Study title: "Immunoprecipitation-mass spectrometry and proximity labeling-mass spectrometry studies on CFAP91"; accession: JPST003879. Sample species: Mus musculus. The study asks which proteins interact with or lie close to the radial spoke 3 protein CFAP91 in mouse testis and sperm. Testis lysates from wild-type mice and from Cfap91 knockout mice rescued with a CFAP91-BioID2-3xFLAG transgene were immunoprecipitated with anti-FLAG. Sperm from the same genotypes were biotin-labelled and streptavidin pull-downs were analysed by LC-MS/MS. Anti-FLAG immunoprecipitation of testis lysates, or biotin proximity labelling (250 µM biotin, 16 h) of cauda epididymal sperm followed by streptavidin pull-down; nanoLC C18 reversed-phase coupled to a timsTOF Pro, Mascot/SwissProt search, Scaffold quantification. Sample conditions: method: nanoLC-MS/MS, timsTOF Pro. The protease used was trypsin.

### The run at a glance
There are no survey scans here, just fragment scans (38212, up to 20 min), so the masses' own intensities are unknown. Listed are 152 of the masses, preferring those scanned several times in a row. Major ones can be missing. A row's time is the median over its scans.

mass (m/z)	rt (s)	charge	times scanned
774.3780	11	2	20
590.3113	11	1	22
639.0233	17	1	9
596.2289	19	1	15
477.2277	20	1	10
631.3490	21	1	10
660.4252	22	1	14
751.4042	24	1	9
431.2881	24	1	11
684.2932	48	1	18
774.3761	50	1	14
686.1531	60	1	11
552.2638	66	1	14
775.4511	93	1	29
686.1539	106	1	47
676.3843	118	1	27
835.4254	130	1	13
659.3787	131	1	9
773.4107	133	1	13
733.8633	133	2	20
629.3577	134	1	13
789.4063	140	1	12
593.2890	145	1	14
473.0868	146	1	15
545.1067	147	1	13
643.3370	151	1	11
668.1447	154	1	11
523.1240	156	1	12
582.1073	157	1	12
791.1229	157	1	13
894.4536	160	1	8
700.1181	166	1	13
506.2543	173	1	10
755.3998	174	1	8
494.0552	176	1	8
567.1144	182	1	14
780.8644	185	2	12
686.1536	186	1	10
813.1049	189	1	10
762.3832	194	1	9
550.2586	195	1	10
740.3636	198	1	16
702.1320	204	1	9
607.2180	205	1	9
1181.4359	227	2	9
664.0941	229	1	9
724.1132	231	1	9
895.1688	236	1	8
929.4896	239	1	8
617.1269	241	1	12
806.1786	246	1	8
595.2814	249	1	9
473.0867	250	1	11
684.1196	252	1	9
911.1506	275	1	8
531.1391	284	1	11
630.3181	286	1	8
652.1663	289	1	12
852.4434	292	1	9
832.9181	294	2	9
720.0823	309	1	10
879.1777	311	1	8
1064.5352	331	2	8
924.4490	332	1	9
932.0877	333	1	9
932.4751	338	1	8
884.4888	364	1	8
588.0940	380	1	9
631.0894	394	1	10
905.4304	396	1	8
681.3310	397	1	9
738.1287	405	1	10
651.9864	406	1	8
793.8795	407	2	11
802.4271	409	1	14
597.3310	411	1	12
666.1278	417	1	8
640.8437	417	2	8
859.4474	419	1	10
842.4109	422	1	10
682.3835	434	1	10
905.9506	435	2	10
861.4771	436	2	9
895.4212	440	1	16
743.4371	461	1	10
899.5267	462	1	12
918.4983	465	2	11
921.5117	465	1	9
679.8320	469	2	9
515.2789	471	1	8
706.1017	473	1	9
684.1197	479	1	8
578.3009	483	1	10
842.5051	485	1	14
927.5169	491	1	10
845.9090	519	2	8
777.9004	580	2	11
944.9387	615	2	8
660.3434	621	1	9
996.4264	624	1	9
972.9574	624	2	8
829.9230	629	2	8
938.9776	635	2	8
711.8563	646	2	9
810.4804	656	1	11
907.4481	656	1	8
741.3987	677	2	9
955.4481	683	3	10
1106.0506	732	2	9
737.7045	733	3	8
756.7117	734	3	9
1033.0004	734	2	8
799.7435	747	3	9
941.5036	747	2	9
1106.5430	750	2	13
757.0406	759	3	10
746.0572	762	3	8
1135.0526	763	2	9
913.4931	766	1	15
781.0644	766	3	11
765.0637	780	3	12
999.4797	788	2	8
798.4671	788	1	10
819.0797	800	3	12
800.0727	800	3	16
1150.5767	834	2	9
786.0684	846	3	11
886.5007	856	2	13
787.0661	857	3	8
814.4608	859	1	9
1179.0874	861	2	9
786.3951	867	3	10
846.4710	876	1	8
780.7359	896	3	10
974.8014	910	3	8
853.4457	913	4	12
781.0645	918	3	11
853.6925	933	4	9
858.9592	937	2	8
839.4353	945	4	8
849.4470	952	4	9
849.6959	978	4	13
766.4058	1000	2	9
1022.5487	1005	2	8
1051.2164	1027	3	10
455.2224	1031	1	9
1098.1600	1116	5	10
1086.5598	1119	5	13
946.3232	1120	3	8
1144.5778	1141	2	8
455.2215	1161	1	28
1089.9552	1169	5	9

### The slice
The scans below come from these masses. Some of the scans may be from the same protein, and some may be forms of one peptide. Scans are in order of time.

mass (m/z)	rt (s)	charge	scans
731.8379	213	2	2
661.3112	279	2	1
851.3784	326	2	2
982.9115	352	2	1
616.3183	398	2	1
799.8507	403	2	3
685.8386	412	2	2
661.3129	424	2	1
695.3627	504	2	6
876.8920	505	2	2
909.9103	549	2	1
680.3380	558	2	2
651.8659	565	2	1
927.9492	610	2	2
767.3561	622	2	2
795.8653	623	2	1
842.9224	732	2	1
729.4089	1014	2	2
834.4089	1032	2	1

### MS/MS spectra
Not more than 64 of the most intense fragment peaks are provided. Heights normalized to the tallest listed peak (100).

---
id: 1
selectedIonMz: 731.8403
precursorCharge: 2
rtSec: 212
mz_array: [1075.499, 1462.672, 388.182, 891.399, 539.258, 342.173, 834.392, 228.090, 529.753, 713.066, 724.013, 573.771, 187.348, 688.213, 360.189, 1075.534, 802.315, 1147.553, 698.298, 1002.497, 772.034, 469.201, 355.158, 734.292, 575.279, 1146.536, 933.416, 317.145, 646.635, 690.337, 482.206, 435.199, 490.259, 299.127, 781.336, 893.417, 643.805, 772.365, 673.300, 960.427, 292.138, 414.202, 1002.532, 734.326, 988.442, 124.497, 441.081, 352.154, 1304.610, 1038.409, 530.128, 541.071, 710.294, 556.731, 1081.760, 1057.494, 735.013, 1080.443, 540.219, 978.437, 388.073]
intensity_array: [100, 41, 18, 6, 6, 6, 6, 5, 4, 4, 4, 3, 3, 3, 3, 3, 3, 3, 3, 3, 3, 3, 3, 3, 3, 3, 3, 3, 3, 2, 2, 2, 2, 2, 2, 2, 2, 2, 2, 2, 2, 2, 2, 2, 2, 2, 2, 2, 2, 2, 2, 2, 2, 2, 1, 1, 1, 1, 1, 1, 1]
Best match: ASSAAPSGSGEAESVR [confident, 99%]
Fragment assignments: 1075.50 is y11; 1462.67 is precursor; 388.18 is b5; 834.39 is y8; 573.77 is y12++; 360.19 is a5; 698.30 is b9-H2O; 1146.54 is y12; 317.15 is b4; 690.34 is y6; 490.26 is y4; 643.81 is y14-H2O++; 960.43 is y10-H2O; 1304.61 is y14; 1057.49 is y11-H2O; 978.44 is y10

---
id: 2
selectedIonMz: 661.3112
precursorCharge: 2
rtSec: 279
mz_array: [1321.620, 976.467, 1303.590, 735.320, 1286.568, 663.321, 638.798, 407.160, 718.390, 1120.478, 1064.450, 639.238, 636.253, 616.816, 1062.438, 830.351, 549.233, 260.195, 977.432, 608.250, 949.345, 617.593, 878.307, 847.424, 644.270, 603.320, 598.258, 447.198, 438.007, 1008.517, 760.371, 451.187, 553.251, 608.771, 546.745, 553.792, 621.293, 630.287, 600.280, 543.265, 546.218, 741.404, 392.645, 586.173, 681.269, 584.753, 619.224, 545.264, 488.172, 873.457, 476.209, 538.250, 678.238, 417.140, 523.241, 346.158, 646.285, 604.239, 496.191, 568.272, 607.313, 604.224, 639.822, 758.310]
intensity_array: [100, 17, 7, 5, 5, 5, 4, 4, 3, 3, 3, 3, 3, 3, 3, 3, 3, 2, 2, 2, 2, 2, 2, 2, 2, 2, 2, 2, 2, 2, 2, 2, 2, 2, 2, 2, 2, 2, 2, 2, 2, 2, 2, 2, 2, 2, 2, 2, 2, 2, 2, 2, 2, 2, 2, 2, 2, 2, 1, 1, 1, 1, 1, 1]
Best match: [+57.0215]-C[+57.0215]KEENC[+57.0215]AILK [doubtful, 30%]; alternatively C[+57.0215]K[+57.0215]EENC[+57.0215]AILK [doubtful, 5%]
Too few site-determining ions to place the modification firmly.
Fragment assignments (best match): 1321.62 is precursor; 976.47 is y8; 718.39 is y6; 1062.44 is b8; 260.20 is y2; 949.35 is b7; 878.31 is b6; 847.42 is y7; 447.20 is a3; 346.16 is b2; 604.24 is b4

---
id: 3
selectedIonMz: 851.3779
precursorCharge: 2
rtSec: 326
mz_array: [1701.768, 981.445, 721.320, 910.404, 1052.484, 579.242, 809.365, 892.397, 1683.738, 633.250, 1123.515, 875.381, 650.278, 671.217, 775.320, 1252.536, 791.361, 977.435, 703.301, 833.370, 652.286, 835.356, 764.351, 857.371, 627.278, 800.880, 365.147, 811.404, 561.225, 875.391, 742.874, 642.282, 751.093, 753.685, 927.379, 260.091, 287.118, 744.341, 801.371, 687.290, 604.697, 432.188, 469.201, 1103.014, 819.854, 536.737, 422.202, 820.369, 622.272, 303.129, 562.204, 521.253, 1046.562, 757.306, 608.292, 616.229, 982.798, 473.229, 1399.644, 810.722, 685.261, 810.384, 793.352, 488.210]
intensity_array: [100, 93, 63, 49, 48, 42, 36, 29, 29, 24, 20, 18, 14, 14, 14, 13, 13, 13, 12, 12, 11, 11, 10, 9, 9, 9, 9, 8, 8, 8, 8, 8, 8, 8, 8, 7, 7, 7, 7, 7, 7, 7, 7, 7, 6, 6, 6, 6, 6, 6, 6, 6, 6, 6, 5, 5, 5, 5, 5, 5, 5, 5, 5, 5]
Best match: [+57.0215]-GTSFEAAATSGGSASSEK [tentative, 60%]
Fragment assignments: 981.45 is y11; 721.32 is b7; 910.40 is y10; 1052.48 is y12; 579.24 is b5; 809.37 is y9; 892.40 is y10-H2O; 1123.52 is y13; 650.28 is b6; 1252.54 is b14; 791.36 is y9-H2O; 703.30 is b7-H2O; 561.23 is b5-H2O; 875.39 is b9-H2O; 432.19 is b4-H2O; 303.13 is b3; 521.25 is y5; 608.29 is y6; 1399.64 is y15

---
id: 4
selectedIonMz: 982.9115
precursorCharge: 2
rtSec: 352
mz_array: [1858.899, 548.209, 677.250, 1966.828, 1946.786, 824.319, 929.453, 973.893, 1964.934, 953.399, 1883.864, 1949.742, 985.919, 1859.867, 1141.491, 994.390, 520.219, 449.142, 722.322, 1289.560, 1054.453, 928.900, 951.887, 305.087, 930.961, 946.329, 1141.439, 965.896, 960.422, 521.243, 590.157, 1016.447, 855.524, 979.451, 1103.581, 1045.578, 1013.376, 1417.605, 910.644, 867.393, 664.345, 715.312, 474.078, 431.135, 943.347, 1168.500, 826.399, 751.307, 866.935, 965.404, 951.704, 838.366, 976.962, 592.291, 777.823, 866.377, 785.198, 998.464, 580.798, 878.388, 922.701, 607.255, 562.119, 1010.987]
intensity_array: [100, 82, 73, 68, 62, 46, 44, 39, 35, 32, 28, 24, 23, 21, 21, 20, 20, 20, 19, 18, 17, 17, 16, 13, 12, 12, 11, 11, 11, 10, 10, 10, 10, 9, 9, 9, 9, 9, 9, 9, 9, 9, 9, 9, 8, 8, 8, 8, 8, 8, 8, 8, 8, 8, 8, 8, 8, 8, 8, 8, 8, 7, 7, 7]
Best match: [+57.0215]-SC[+57.0215]SGVEFSTSGSSNTDTGK [fairly confident, 90%]
Fragment assignments: 548.21 is b5; 677.25 is b6; 824.32 is b7; 973.89 is precursor-H2O++; 953.40 is y10; 1141.49 is y12; 994.39 is b9-H2O; 449.14 is b4; 722.32 is y7; 1054.45 is y11; 305.09 is b2; 521.24 is y5; 1417.61 is y14; 431.14 is b4-H2O; 866.38 is y9

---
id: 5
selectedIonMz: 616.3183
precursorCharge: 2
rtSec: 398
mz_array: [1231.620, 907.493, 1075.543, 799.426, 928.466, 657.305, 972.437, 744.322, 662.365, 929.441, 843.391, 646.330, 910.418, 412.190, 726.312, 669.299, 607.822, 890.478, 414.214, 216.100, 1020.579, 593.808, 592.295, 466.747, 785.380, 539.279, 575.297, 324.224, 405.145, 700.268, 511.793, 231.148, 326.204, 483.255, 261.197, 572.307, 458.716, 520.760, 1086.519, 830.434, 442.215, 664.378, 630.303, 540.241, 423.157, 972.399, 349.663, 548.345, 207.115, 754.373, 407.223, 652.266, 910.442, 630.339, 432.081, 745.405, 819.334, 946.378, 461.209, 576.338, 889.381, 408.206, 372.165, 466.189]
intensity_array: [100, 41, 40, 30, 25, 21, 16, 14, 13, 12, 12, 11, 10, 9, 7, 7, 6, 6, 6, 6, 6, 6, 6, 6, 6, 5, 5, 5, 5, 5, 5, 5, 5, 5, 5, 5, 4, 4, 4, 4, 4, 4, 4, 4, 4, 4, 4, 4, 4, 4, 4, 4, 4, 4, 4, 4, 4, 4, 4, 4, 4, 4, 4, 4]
Best match: [+57.0215]-VFEHSSVELK [fairly confident, 85%]
Fragment assignments: 1231.62 is precursor; 1075.54 is y9; 799.43 is y7; 928.47 is y8; 657.31 is b5; 972.44 is b8; 744.32 is b6; 662.37 is y6; 843.39 is b7; 726.31 is b6-H2O; 910.44 is y8-H2O

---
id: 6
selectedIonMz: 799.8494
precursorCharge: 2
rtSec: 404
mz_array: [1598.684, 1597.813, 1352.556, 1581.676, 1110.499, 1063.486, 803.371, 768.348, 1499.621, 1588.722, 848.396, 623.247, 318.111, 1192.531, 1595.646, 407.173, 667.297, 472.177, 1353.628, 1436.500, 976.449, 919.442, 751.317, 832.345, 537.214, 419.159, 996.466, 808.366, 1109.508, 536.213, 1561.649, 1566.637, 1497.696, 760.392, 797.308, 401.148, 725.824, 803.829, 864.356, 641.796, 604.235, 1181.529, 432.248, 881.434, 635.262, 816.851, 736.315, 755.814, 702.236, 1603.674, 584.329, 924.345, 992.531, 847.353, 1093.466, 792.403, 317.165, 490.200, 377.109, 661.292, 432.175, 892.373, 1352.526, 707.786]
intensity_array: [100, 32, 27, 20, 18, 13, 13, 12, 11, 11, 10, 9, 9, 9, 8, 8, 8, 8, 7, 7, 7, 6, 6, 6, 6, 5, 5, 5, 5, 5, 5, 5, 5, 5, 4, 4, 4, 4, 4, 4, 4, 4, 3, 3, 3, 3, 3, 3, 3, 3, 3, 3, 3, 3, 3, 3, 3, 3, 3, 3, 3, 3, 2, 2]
Best match: VFC[+57.0215]ESGASAEEVADK [confident, 99%]
Fragment assignments: 1598.68 is precursor; 1352.56 is y13; 1063.49 is y11; 1499.62 is y14; 848.40 is y8; 623.25 is b5; 1192.53 is y12; 407.17 is b3; 976.45 is y10; 919.44 is y9; 751.32 is b7; 536.21 is b4; 432.25 is y4; 377.11 is C[+57.0215]ES internal
Apparently also in the isolation window: MDATANDITNDQYK (2+, m/z 800.35): 318.11 is b3; 419.16 is b4; 604.24 is b6; 667.30 is y5; 768.35 is y6; 832.35 is b8; 881.43 is y7; 1110.50 is y9; 1353.63 is y12

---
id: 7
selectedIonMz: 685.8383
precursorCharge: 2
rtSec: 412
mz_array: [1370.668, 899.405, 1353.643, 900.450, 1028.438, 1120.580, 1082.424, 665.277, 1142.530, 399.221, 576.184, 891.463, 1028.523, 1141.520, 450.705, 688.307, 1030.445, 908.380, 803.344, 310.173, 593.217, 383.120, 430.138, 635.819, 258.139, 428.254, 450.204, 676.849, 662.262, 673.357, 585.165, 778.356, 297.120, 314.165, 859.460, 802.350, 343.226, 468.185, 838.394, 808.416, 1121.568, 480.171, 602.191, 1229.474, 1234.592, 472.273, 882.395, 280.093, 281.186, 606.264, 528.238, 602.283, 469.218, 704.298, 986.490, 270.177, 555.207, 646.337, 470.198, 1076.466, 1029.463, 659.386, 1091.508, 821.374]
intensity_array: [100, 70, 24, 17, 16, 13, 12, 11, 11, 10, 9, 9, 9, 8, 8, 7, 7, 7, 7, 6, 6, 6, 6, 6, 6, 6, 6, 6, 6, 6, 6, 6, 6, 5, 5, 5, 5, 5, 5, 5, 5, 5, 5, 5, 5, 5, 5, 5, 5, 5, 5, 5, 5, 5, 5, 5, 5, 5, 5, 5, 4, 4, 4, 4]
Best match: TKLEPGFQYC[+57.0215]K [confident, 99%]
Fragment assignments: 1370.67 is precursor; 899.41 is y7; 1028.44 is y8; 1142.53 is y9 iso1; 1141.52 is y9; 450.20 is y7++; 802.35 is y6; 343.23 is b3; 472.27 is b4; 882.40 is y7-NH3; 470.20 is y3

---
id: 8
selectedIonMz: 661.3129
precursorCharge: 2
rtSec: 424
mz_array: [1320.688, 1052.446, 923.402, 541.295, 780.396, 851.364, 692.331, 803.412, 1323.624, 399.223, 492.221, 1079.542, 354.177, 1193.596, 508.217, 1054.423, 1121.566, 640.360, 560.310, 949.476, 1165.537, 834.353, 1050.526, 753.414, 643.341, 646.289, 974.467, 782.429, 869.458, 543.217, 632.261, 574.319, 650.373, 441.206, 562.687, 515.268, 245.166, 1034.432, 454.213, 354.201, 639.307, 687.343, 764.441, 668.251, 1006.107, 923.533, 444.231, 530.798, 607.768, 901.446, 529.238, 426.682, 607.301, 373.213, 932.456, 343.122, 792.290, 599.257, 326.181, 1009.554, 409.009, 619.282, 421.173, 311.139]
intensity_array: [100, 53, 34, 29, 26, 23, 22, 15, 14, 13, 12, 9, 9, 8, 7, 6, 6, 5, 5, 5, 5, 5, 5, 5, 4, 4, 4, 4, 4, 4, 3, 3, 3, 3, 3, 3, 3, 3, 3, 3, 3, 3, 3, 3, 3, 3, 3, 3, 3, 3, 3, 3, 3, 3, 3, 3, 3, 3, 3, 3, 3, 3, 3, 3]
Best match: [+57.0215]-VLEAC[+57.0215]SIAC[+57.0215]NK [fairly confident, 90%]
Fragment assignments: 1052.45 is y9; 923.40 is y8; 692.33 is y6; 399.22 is b3; 492.22 is y4; 1165.54 is y10; 834.35 is y7-H2O; 1034.43 is y9-H2O; 901.45 is b8; 426.68 is y7++

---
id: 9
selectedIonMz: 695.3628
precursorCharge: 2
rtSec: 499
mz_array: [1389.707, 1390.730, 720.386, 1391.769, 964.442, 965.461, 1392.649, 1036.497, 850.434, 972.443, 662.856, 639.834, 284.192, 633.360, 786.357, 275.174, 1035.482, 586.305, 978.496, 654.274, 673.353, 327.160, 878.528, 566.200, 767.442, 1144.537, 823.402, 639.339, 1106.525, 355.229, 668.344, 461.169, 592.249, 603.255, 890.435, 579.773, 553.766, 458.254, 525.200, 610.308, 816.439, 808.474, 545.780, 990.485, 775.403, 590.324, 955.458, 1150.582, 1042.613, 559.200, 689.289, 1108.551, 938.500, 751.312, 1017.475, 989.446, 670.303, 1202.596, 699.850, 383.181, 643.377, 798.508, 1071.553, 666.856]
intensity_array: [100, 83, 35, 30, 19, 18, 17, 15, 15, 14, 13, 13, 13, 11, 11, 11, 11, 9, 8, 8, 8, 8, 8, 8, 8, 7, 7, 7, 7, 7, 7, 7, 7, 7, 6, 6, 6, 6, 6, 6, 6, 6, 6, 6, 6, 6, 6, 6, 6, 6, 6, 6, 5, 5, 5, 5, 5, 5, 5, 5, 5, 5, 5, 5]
Best match: not identified

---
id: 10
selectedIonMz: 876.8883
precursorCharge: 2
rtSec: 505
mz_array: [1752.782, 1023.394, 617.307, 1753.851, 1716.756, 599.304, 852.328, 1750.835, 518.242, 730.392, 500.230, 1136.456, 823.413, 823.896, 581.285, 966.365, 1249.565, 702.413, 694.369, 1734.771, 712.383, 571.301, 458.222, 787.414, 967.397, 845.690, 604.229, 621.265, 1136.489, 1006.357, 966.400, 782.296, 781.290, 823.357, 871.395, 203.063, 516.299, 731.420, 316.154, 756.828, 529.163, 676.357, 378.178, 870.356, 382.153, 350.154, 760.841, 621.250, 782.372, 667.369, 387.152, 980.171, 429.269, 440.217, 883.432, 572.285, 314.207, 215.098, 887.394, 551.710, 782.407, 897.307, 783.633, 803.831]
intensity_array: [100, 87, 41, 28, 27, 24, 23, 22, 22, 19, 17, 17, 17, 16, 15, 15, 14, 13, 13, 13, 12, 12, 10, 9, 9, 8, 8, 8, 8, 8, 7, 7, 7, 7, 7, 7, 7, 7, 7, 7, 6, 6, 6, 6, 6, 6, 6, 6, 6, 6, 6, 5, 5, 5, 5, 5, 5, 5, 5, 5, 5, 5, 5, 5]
Best match: VDSTTLLGNAC[+57.0215]QDC[+57.0215]AK [confident, 99%]
Fragment assignments: 1752.78 is precursor; 1023.39 is y9; 617.31 is b6; 599.30 is b6-H2O; 852.33 is y7; 730.39 is b7; 966.37 is y8; 1249.57 is y11; 712.38 is b7-H2O; 787.41 is b8; 604.23 is y5-NH3; 621.27 is y5; 1136.49 is y10; 1006.36 is y9-NH3; 782.30 is y6 iso1; 781.29 is y6; 378.18 is y3; 760.84 is y14-H2O++; 429.27 is TTLL internal; 883.43 is b9-H2O; 215.10 is b2

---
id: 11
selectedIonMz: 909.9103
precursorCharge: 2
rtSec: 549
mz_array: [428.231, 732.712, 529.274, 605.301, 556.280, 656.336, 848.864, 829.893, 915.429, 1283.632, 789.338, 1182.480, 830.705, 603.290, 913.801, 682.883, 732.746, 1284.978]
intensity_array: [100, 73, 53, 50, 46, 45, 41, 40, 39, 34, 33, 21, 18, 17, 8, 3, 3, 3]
Best match: LWQEVC[+57.0215]VDNEENQR [fairly confident, 90%]
Fragment assignments: 428.23 is b3; 656.34 is b5; 915.43 is b7; 789.34 is y6

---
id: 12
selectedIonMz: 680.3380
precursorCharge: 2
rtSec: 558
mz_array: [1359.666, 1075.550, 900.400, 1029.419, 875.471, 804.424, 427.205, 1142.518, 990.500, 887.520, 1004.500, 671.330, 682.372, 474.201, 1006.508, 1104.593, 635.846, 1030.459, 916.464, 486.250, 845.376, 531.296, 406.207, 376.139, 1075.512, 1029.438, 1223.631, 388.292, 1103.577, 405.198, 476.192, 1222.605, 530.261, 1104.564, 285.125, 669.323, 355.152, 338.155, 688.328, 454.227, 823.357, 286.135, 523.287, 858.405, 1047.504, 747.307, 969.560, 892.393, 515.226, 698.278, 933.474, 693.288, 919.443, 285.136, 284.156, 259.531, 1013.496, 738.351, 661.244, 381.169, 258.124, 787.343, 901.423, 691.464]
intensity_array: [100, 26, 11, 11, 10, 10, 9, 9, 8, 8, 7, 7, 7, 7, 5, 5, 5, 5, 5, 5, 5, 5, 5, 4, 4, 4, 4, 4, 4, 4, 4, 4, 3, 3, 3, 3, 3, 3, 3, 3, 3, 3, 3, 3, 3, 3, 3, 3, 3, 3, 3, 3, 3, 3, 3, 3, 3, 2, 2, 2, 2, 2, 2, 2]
Best match: HFAAEIC[+57.0215]AEIAK [confident, 99%]
Fragment assignments: 1359.67 is precursor; 1075.55 is y10; 900.40 is b8; 804.42 is y7; 427.21 is b4; 1142.52 is b10; 1004.50 is y9; 671.33 is precursor-H2O++; 474.20 is AEIC[+57.0215] internal; 1029.44 is b9; 1222.61 is y11; 669.32 is b6; 338.16 is b3-H2O; 515.23 is b9++; 933.47 is y8; 285.14 is b2

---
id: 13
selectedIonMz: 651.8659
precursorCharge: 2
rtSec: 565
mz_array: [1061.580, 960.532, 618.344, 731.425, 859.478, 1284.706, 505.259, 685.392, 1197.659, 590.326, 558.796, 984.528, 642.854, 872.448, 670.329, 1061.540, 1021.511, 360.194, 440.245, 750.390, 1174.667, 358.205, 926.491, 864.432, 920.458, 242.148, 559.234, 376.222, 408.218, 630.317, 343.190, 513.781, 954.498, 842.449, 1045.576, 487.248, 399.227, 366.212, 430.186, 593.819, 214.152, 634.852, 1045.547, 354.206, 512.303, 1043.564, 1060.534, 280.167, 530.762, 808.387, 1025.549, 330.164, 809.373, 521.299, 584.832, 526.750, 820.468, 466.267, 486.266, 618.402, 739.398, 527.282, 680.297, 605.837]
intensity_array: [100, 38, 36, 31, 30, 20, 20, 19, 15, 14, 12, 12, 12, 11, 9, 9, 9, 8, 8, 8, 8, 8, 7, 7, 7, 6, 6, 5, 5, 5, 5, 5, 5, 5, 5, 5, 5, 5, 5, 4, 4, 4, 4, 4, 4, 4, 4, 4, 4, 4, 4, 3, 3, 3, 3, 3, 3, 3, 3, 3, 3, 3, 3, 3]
Best match: [+57.0215]-ALTTQLIEQTK [fairly confident, 85%]
Fragment assignments: 1061.58 is y9; 960.53 is y8; 618.34 is y5; 731.43 is y6; 859.48 is y7; 505.26 is y4; 685.39 is b6; 642.85 is precursor-H2O++; 1174.67 is y10; 358.21 is y3-H2O; 242.15 is b2; 376.22 is y3; 842.45 is y7-NH3; 487.25 is y4-H2O; 366.21 is y6++; 214.15 is a2; 1043.56 is y9-H2O

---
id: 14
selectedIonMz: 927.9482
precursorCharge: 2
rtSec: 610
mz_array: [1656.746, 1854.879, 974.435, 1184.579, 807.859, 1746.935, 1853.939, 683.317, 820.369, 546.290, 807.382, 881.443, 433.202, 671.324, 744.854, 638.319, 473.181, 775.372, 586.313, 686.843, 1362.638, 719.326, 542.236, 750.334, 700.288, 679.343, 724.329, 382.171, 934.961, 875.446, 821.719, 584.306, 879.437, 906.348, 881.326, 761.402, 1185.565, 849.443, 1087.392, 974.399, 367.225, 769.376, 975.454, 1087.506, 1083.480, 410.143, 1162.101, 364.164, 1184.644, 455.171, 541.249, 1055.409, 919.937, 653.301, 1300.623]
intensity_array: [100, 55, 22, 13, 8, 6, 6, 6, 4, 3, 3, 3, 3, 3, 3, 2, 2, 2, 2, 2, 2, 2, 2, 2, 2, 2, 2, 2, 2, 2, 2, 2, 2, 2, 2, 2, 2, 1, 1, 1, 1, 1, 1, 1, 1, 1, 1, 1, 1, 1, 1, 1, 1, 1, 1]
Best match: VVPGGC[+57.0215]TPIPESDLEER [fairly confident, 90%]
Fragment assignments: 1656.75 is y15; 1854.88 is precursor; 974.44 is y8; 1184.58 is y10; 820.37 is y15-NH3++; 546.29 is y4; 881.44 is b9; 433.20 is y3; 671.32 is b7; 473.18 is PGGC[+57.0215]T internal; 1087.51 is y9; 653.30 is b7-H2O

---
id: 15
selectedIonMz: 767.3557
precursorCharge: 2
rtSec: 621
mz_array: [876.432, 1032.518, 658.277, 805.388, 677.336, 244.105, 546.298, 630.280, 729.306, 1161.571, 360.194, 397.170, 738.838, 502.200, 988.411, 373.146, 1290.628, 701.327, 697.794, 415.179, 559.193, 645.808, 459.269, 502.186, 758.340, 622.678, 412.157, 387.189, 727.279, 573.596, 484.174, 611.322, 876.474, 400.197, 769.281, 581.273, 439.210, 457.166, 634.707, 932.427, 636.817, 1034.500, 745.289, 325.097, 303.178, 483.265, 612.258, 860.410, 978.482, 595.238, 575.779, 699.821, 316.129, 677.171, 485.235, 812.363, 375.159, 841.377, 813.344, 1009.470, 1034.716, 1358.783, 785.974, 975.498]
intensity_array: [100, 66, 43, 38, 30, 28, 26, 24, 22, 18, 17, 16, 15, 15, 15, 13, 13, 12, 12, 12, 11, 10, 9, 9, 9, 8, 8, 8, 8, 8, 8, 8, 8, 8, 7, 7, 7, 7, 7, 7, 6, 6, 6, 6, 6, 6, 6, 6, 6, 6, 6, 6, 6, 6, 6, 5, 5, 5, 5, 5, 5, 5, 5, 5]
Best match: GWEEGVAQMSVGQR [confident, 99%]
Fragment assignments: 876.43 is y8; 1032.52 is y10; 658.28 is b6; 805.39 is y7; 677.34 is y6; 244.11 is b2; 546.30 is y5; 630.28 is a6; 729.31 is b7; 1161.57 is y11; 360.19 is y3; 738.84 is y13++; 502.20 is b4; 988.41 is b9; 373.15 is b3; 1290.63 is y12; 415.18 is EEGV internal; 645.81 is y12++; 459.27 is y4; 758.34 is precursor-H2O++; 484.17 is b4-H2O; 581.27 is y11++; 303.18 is y2; 316.13 is WE internal; 975.50 is y9

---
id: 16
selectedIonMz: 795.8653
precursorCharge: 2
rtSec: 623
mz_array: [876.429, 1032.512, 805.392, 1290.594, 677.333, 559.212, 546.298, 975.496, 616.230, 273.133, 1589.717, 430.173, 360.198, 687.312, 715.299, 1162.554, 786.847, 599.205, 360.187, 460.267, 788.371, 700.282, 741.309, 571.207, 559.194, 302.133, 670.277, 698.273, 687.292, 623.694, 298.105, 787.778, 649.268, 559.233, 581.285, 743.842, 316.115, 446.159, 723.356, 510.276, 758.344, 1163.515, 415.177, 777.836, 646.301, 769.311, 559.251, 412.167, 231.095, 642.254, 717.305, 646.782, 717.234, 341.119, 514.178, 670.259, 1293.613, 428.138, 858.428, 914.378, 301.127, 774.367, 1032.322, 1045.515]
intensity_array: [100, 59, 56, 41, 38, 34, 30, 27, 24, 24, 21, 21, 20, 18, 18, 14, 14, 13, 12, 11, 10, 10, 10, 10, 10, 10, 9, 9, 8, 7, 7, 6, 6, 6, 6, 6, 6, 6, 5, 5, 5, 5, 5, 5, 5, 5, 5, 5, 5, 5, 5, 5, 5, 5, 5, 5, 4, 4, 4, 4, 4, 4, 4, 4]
Compared with scan 15, this peptide measures about 57.02 Da heavier. Shared peaks include scan 15's y3, y5, y6, y7, y8, y9, y10 and y11++. Shifted by that mass: that scan's b2 to 301.13, b3 to 430.17, b4 to 559.21, b6 to 715.30.
Best match: [+57.0215]-GWEEGVAQMSVGQR [tentative, 60%]
Fragment assignments: 876.43 is y8; 1032.51 is y10; 805.39 is y7; 1290.59 is y12; 677.33 is y6; 559.21 is b4; 546.30 is y5; 975.50 is y9; 616.23 is b5; 273.13 is a2; 430.17 is b3; 360.20 is y3; 715.30 is b6; 786.85 is precursor-H2O++; 788.37 is y7-NH3; 581.29 is y11++; 415.18 is EEGV internal; 412.17 is b3-H2O; 858.43 is y8-H2O; 914.38 is b8; 301.13 is b2

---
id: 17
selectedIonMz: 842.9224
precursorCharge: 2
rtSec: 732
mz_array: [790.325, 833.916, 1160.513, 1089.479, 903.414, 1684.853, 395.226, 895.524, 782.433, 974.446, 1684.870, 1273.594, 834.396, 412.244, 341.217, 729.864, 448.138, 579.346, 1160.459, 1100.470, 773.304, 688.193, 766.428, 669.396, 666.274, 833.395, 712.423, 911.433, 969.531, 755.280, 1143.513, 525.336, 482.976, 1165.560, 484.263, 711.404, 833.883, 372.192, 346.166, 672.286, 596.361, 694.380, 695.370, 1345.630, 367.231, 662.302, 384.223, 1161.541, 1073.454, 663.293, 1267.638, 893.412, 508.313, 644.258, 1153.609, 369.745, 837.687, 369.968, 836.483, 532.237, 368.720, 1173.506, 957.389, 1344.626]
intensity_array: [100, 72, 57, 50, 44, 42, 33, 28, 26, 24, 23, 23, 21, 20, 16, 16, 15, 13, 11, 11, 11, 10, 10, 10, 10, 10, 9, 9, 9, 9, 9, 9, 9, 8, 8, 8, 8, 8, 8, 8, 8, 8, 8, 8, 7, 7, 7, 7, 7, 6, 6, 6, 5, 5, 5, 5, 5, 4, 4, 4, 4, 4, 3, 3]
Best match: QVIALADAIEENQDR [confident, 99%]
Fragment assignments: 790.33 is y6; 833.92 is precursor-H2O++; 1160.51 is y10; 1089.48 is y9; 903.41 is y7; 395.23 is b4-NH3; 895.52 is b9; 782.43 is b8; 974.45 is y8; 1273.59 is y11; 834.40 is precursor-NH3++; 341.22 is b3; 579.35 is b6-NH3; 773.30 is y6-NH3; 1143.51 is y10-NH3; 525.34 is b5; 711.40 is b7; 596.36 is b6; 694.38 is b7-NH3; 1267.64 is b12; 508.31 is b5-NH3; 644.26 is y5-NH3; 1153.61 is b11; 532.24 is y4; 1344.63 is y12

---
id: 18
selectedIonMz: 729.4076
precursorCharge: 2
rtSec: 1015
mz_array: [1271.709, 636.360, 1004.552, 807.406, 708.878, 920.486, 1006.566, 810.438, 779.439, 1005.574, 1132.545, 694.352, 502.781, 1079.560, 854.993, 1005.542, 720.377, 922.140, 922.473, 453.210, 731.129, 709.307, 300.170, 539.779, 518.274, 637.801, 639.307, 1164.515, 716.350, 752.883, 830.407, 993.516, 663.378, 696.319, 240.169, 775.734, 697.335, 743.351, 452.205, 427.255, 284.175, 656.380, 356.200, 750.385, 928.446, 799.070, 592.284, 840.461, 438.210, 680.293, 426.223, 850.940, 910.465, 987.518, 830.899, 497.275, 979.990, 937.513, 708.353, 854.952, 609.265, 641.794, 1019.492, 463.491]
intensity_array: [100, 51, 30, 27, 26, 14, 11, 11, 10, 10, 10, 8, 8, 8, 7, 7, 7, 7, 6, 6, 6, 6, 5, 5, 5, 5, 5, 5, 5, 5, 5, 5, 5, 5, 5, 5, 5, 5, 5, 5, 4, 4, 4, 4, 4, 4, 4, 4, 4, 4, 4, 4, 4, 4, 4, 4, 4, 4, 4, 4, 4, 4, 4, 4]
Best match: SVPGLPQAVFLMAK [tentative, 60%]
Fragment assignments: 1271.71 is y12; 636.36 is y12++; 1004.55 is y9; 779.44 is y7; 502.78 is y9++; 987.52 is y9-NH3

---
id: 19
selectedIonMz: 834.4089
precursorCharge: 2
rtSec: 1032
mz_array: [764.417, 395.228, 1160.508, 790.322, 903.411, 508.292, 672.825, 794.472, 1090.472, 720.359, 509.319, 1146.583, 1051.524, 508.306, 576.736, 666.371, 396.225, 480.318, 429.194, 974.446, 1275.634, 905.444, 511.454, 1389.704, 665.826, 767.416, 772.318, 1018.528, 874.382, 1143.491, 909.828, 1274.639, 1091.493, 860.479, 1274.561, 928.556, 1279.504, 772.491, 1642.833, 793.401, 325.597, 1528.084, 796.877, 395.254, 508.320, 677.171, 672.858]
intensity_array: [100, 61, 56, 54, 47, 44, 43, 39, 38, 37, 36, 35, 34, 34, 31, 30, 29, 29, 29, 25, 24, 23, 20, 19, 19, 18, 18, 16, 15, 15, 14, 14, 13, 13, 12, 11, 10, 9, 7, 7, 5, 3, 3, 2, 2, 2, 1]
Relative to scan 17, the neutral mass is about 17.03 Da lighter. Shared peaks include scan 17's y6, y7, y8 and y10. Moved by the same mass: that scan's b5 to 508.32.
Best match: [-17.0265]-QVIALADAIEENQDR [fairly confident, 90%]
Fragment assignments: 395.23 is b4; 1160.51 is y10; 790.32 is y6; 903.41 is y7; 672.83 is y12++; 720.36 is y13-H2O++; 480.32 is a5; 429.19 is DAIE internal; 974.45 is y8; 772.32 is y6-H2O; 1143.49 is y10-NH3; 860.48 is b9-H2O; 508.32 is b5

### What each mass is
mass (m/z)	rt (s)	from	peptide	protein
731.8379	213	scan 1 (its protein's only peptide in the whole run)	ASSAAPSGSGEAESVR	Pank2 (rests on one peptide)
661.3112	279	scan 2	[+57.0215]-C[+57.0215]KEENC[+57.0215]AILK (only a guess)	Thop1, if the peptide is right
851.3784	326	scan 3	[+57.0215]-GTSFEAAATSGGSASSEK (uncertain)	Etfa, if the peptide is right
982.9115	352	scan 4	[+57.0215]-SC[+57.0215]SGVEFSTSGSSNTDTGK	Vdac2
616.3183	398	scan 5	[+57.0215]-VFEHSSVELK	Esd
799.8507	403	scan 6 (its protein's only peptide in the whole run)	VFC[+57.0215]ESGASAEEVADK	Thnsl1 (rests on one peptide)
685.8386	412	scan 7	TKLEPGFQYC[+57.0215]K	Ttc21b
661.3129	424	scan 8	[+57.0215]-VLEAC[+57.0215]SIAC[+57.0215]NK	Shmt1
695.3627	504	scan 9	unassigned	-
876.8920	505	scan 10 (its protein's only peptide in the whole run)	VDSTTLLGNAC[+57.0215]QDC[+57.0215]AK	Fam118a (rests on one peptide)
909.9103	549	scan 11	LWQEVC[+57.0215]VDNEENQR	Ttc12
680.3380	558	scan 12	HFAAEIC[+57.0215]AEIAK	Ttc21b
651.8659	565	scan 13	[+57.0215]-ALTTQLIEQTK	Thop1
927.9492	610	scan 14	VVPGGC[+57.0215]TPIPESDLEER	Bbs9
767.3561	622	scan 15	GWEEGVAQMSVGQR	Fkbp1a
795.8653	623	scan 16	[+57.0215]-GWEEGVAQMSVGQR (uncertain)	Fkbp1a, if the peptide is right
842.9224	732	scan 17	QVIALADAIEENQDR	Bbs9
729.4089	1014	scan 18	SVPGLPQAVFLMAK (uncertain)	Ttc21b, if the peptide is right
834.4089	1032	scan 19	[-17.0265]-QVIALADAIEENQDR	Bbs9

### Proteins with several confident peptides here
- Scans 7 and 12: 2 peptides of Tetratricopeptide repeat protein 21B (Ttc21b, Q0HA38). These scans cover residues 880-891 and 1018-1028 of its 1315 residues. Scan 18 may belong here too.
- Scans 14, 17 and 19: 2 peptides of Protein PTHB1 (Bbs9, Q811G0). These scans cover residues 704-718 and 837-853 of its 885 residues.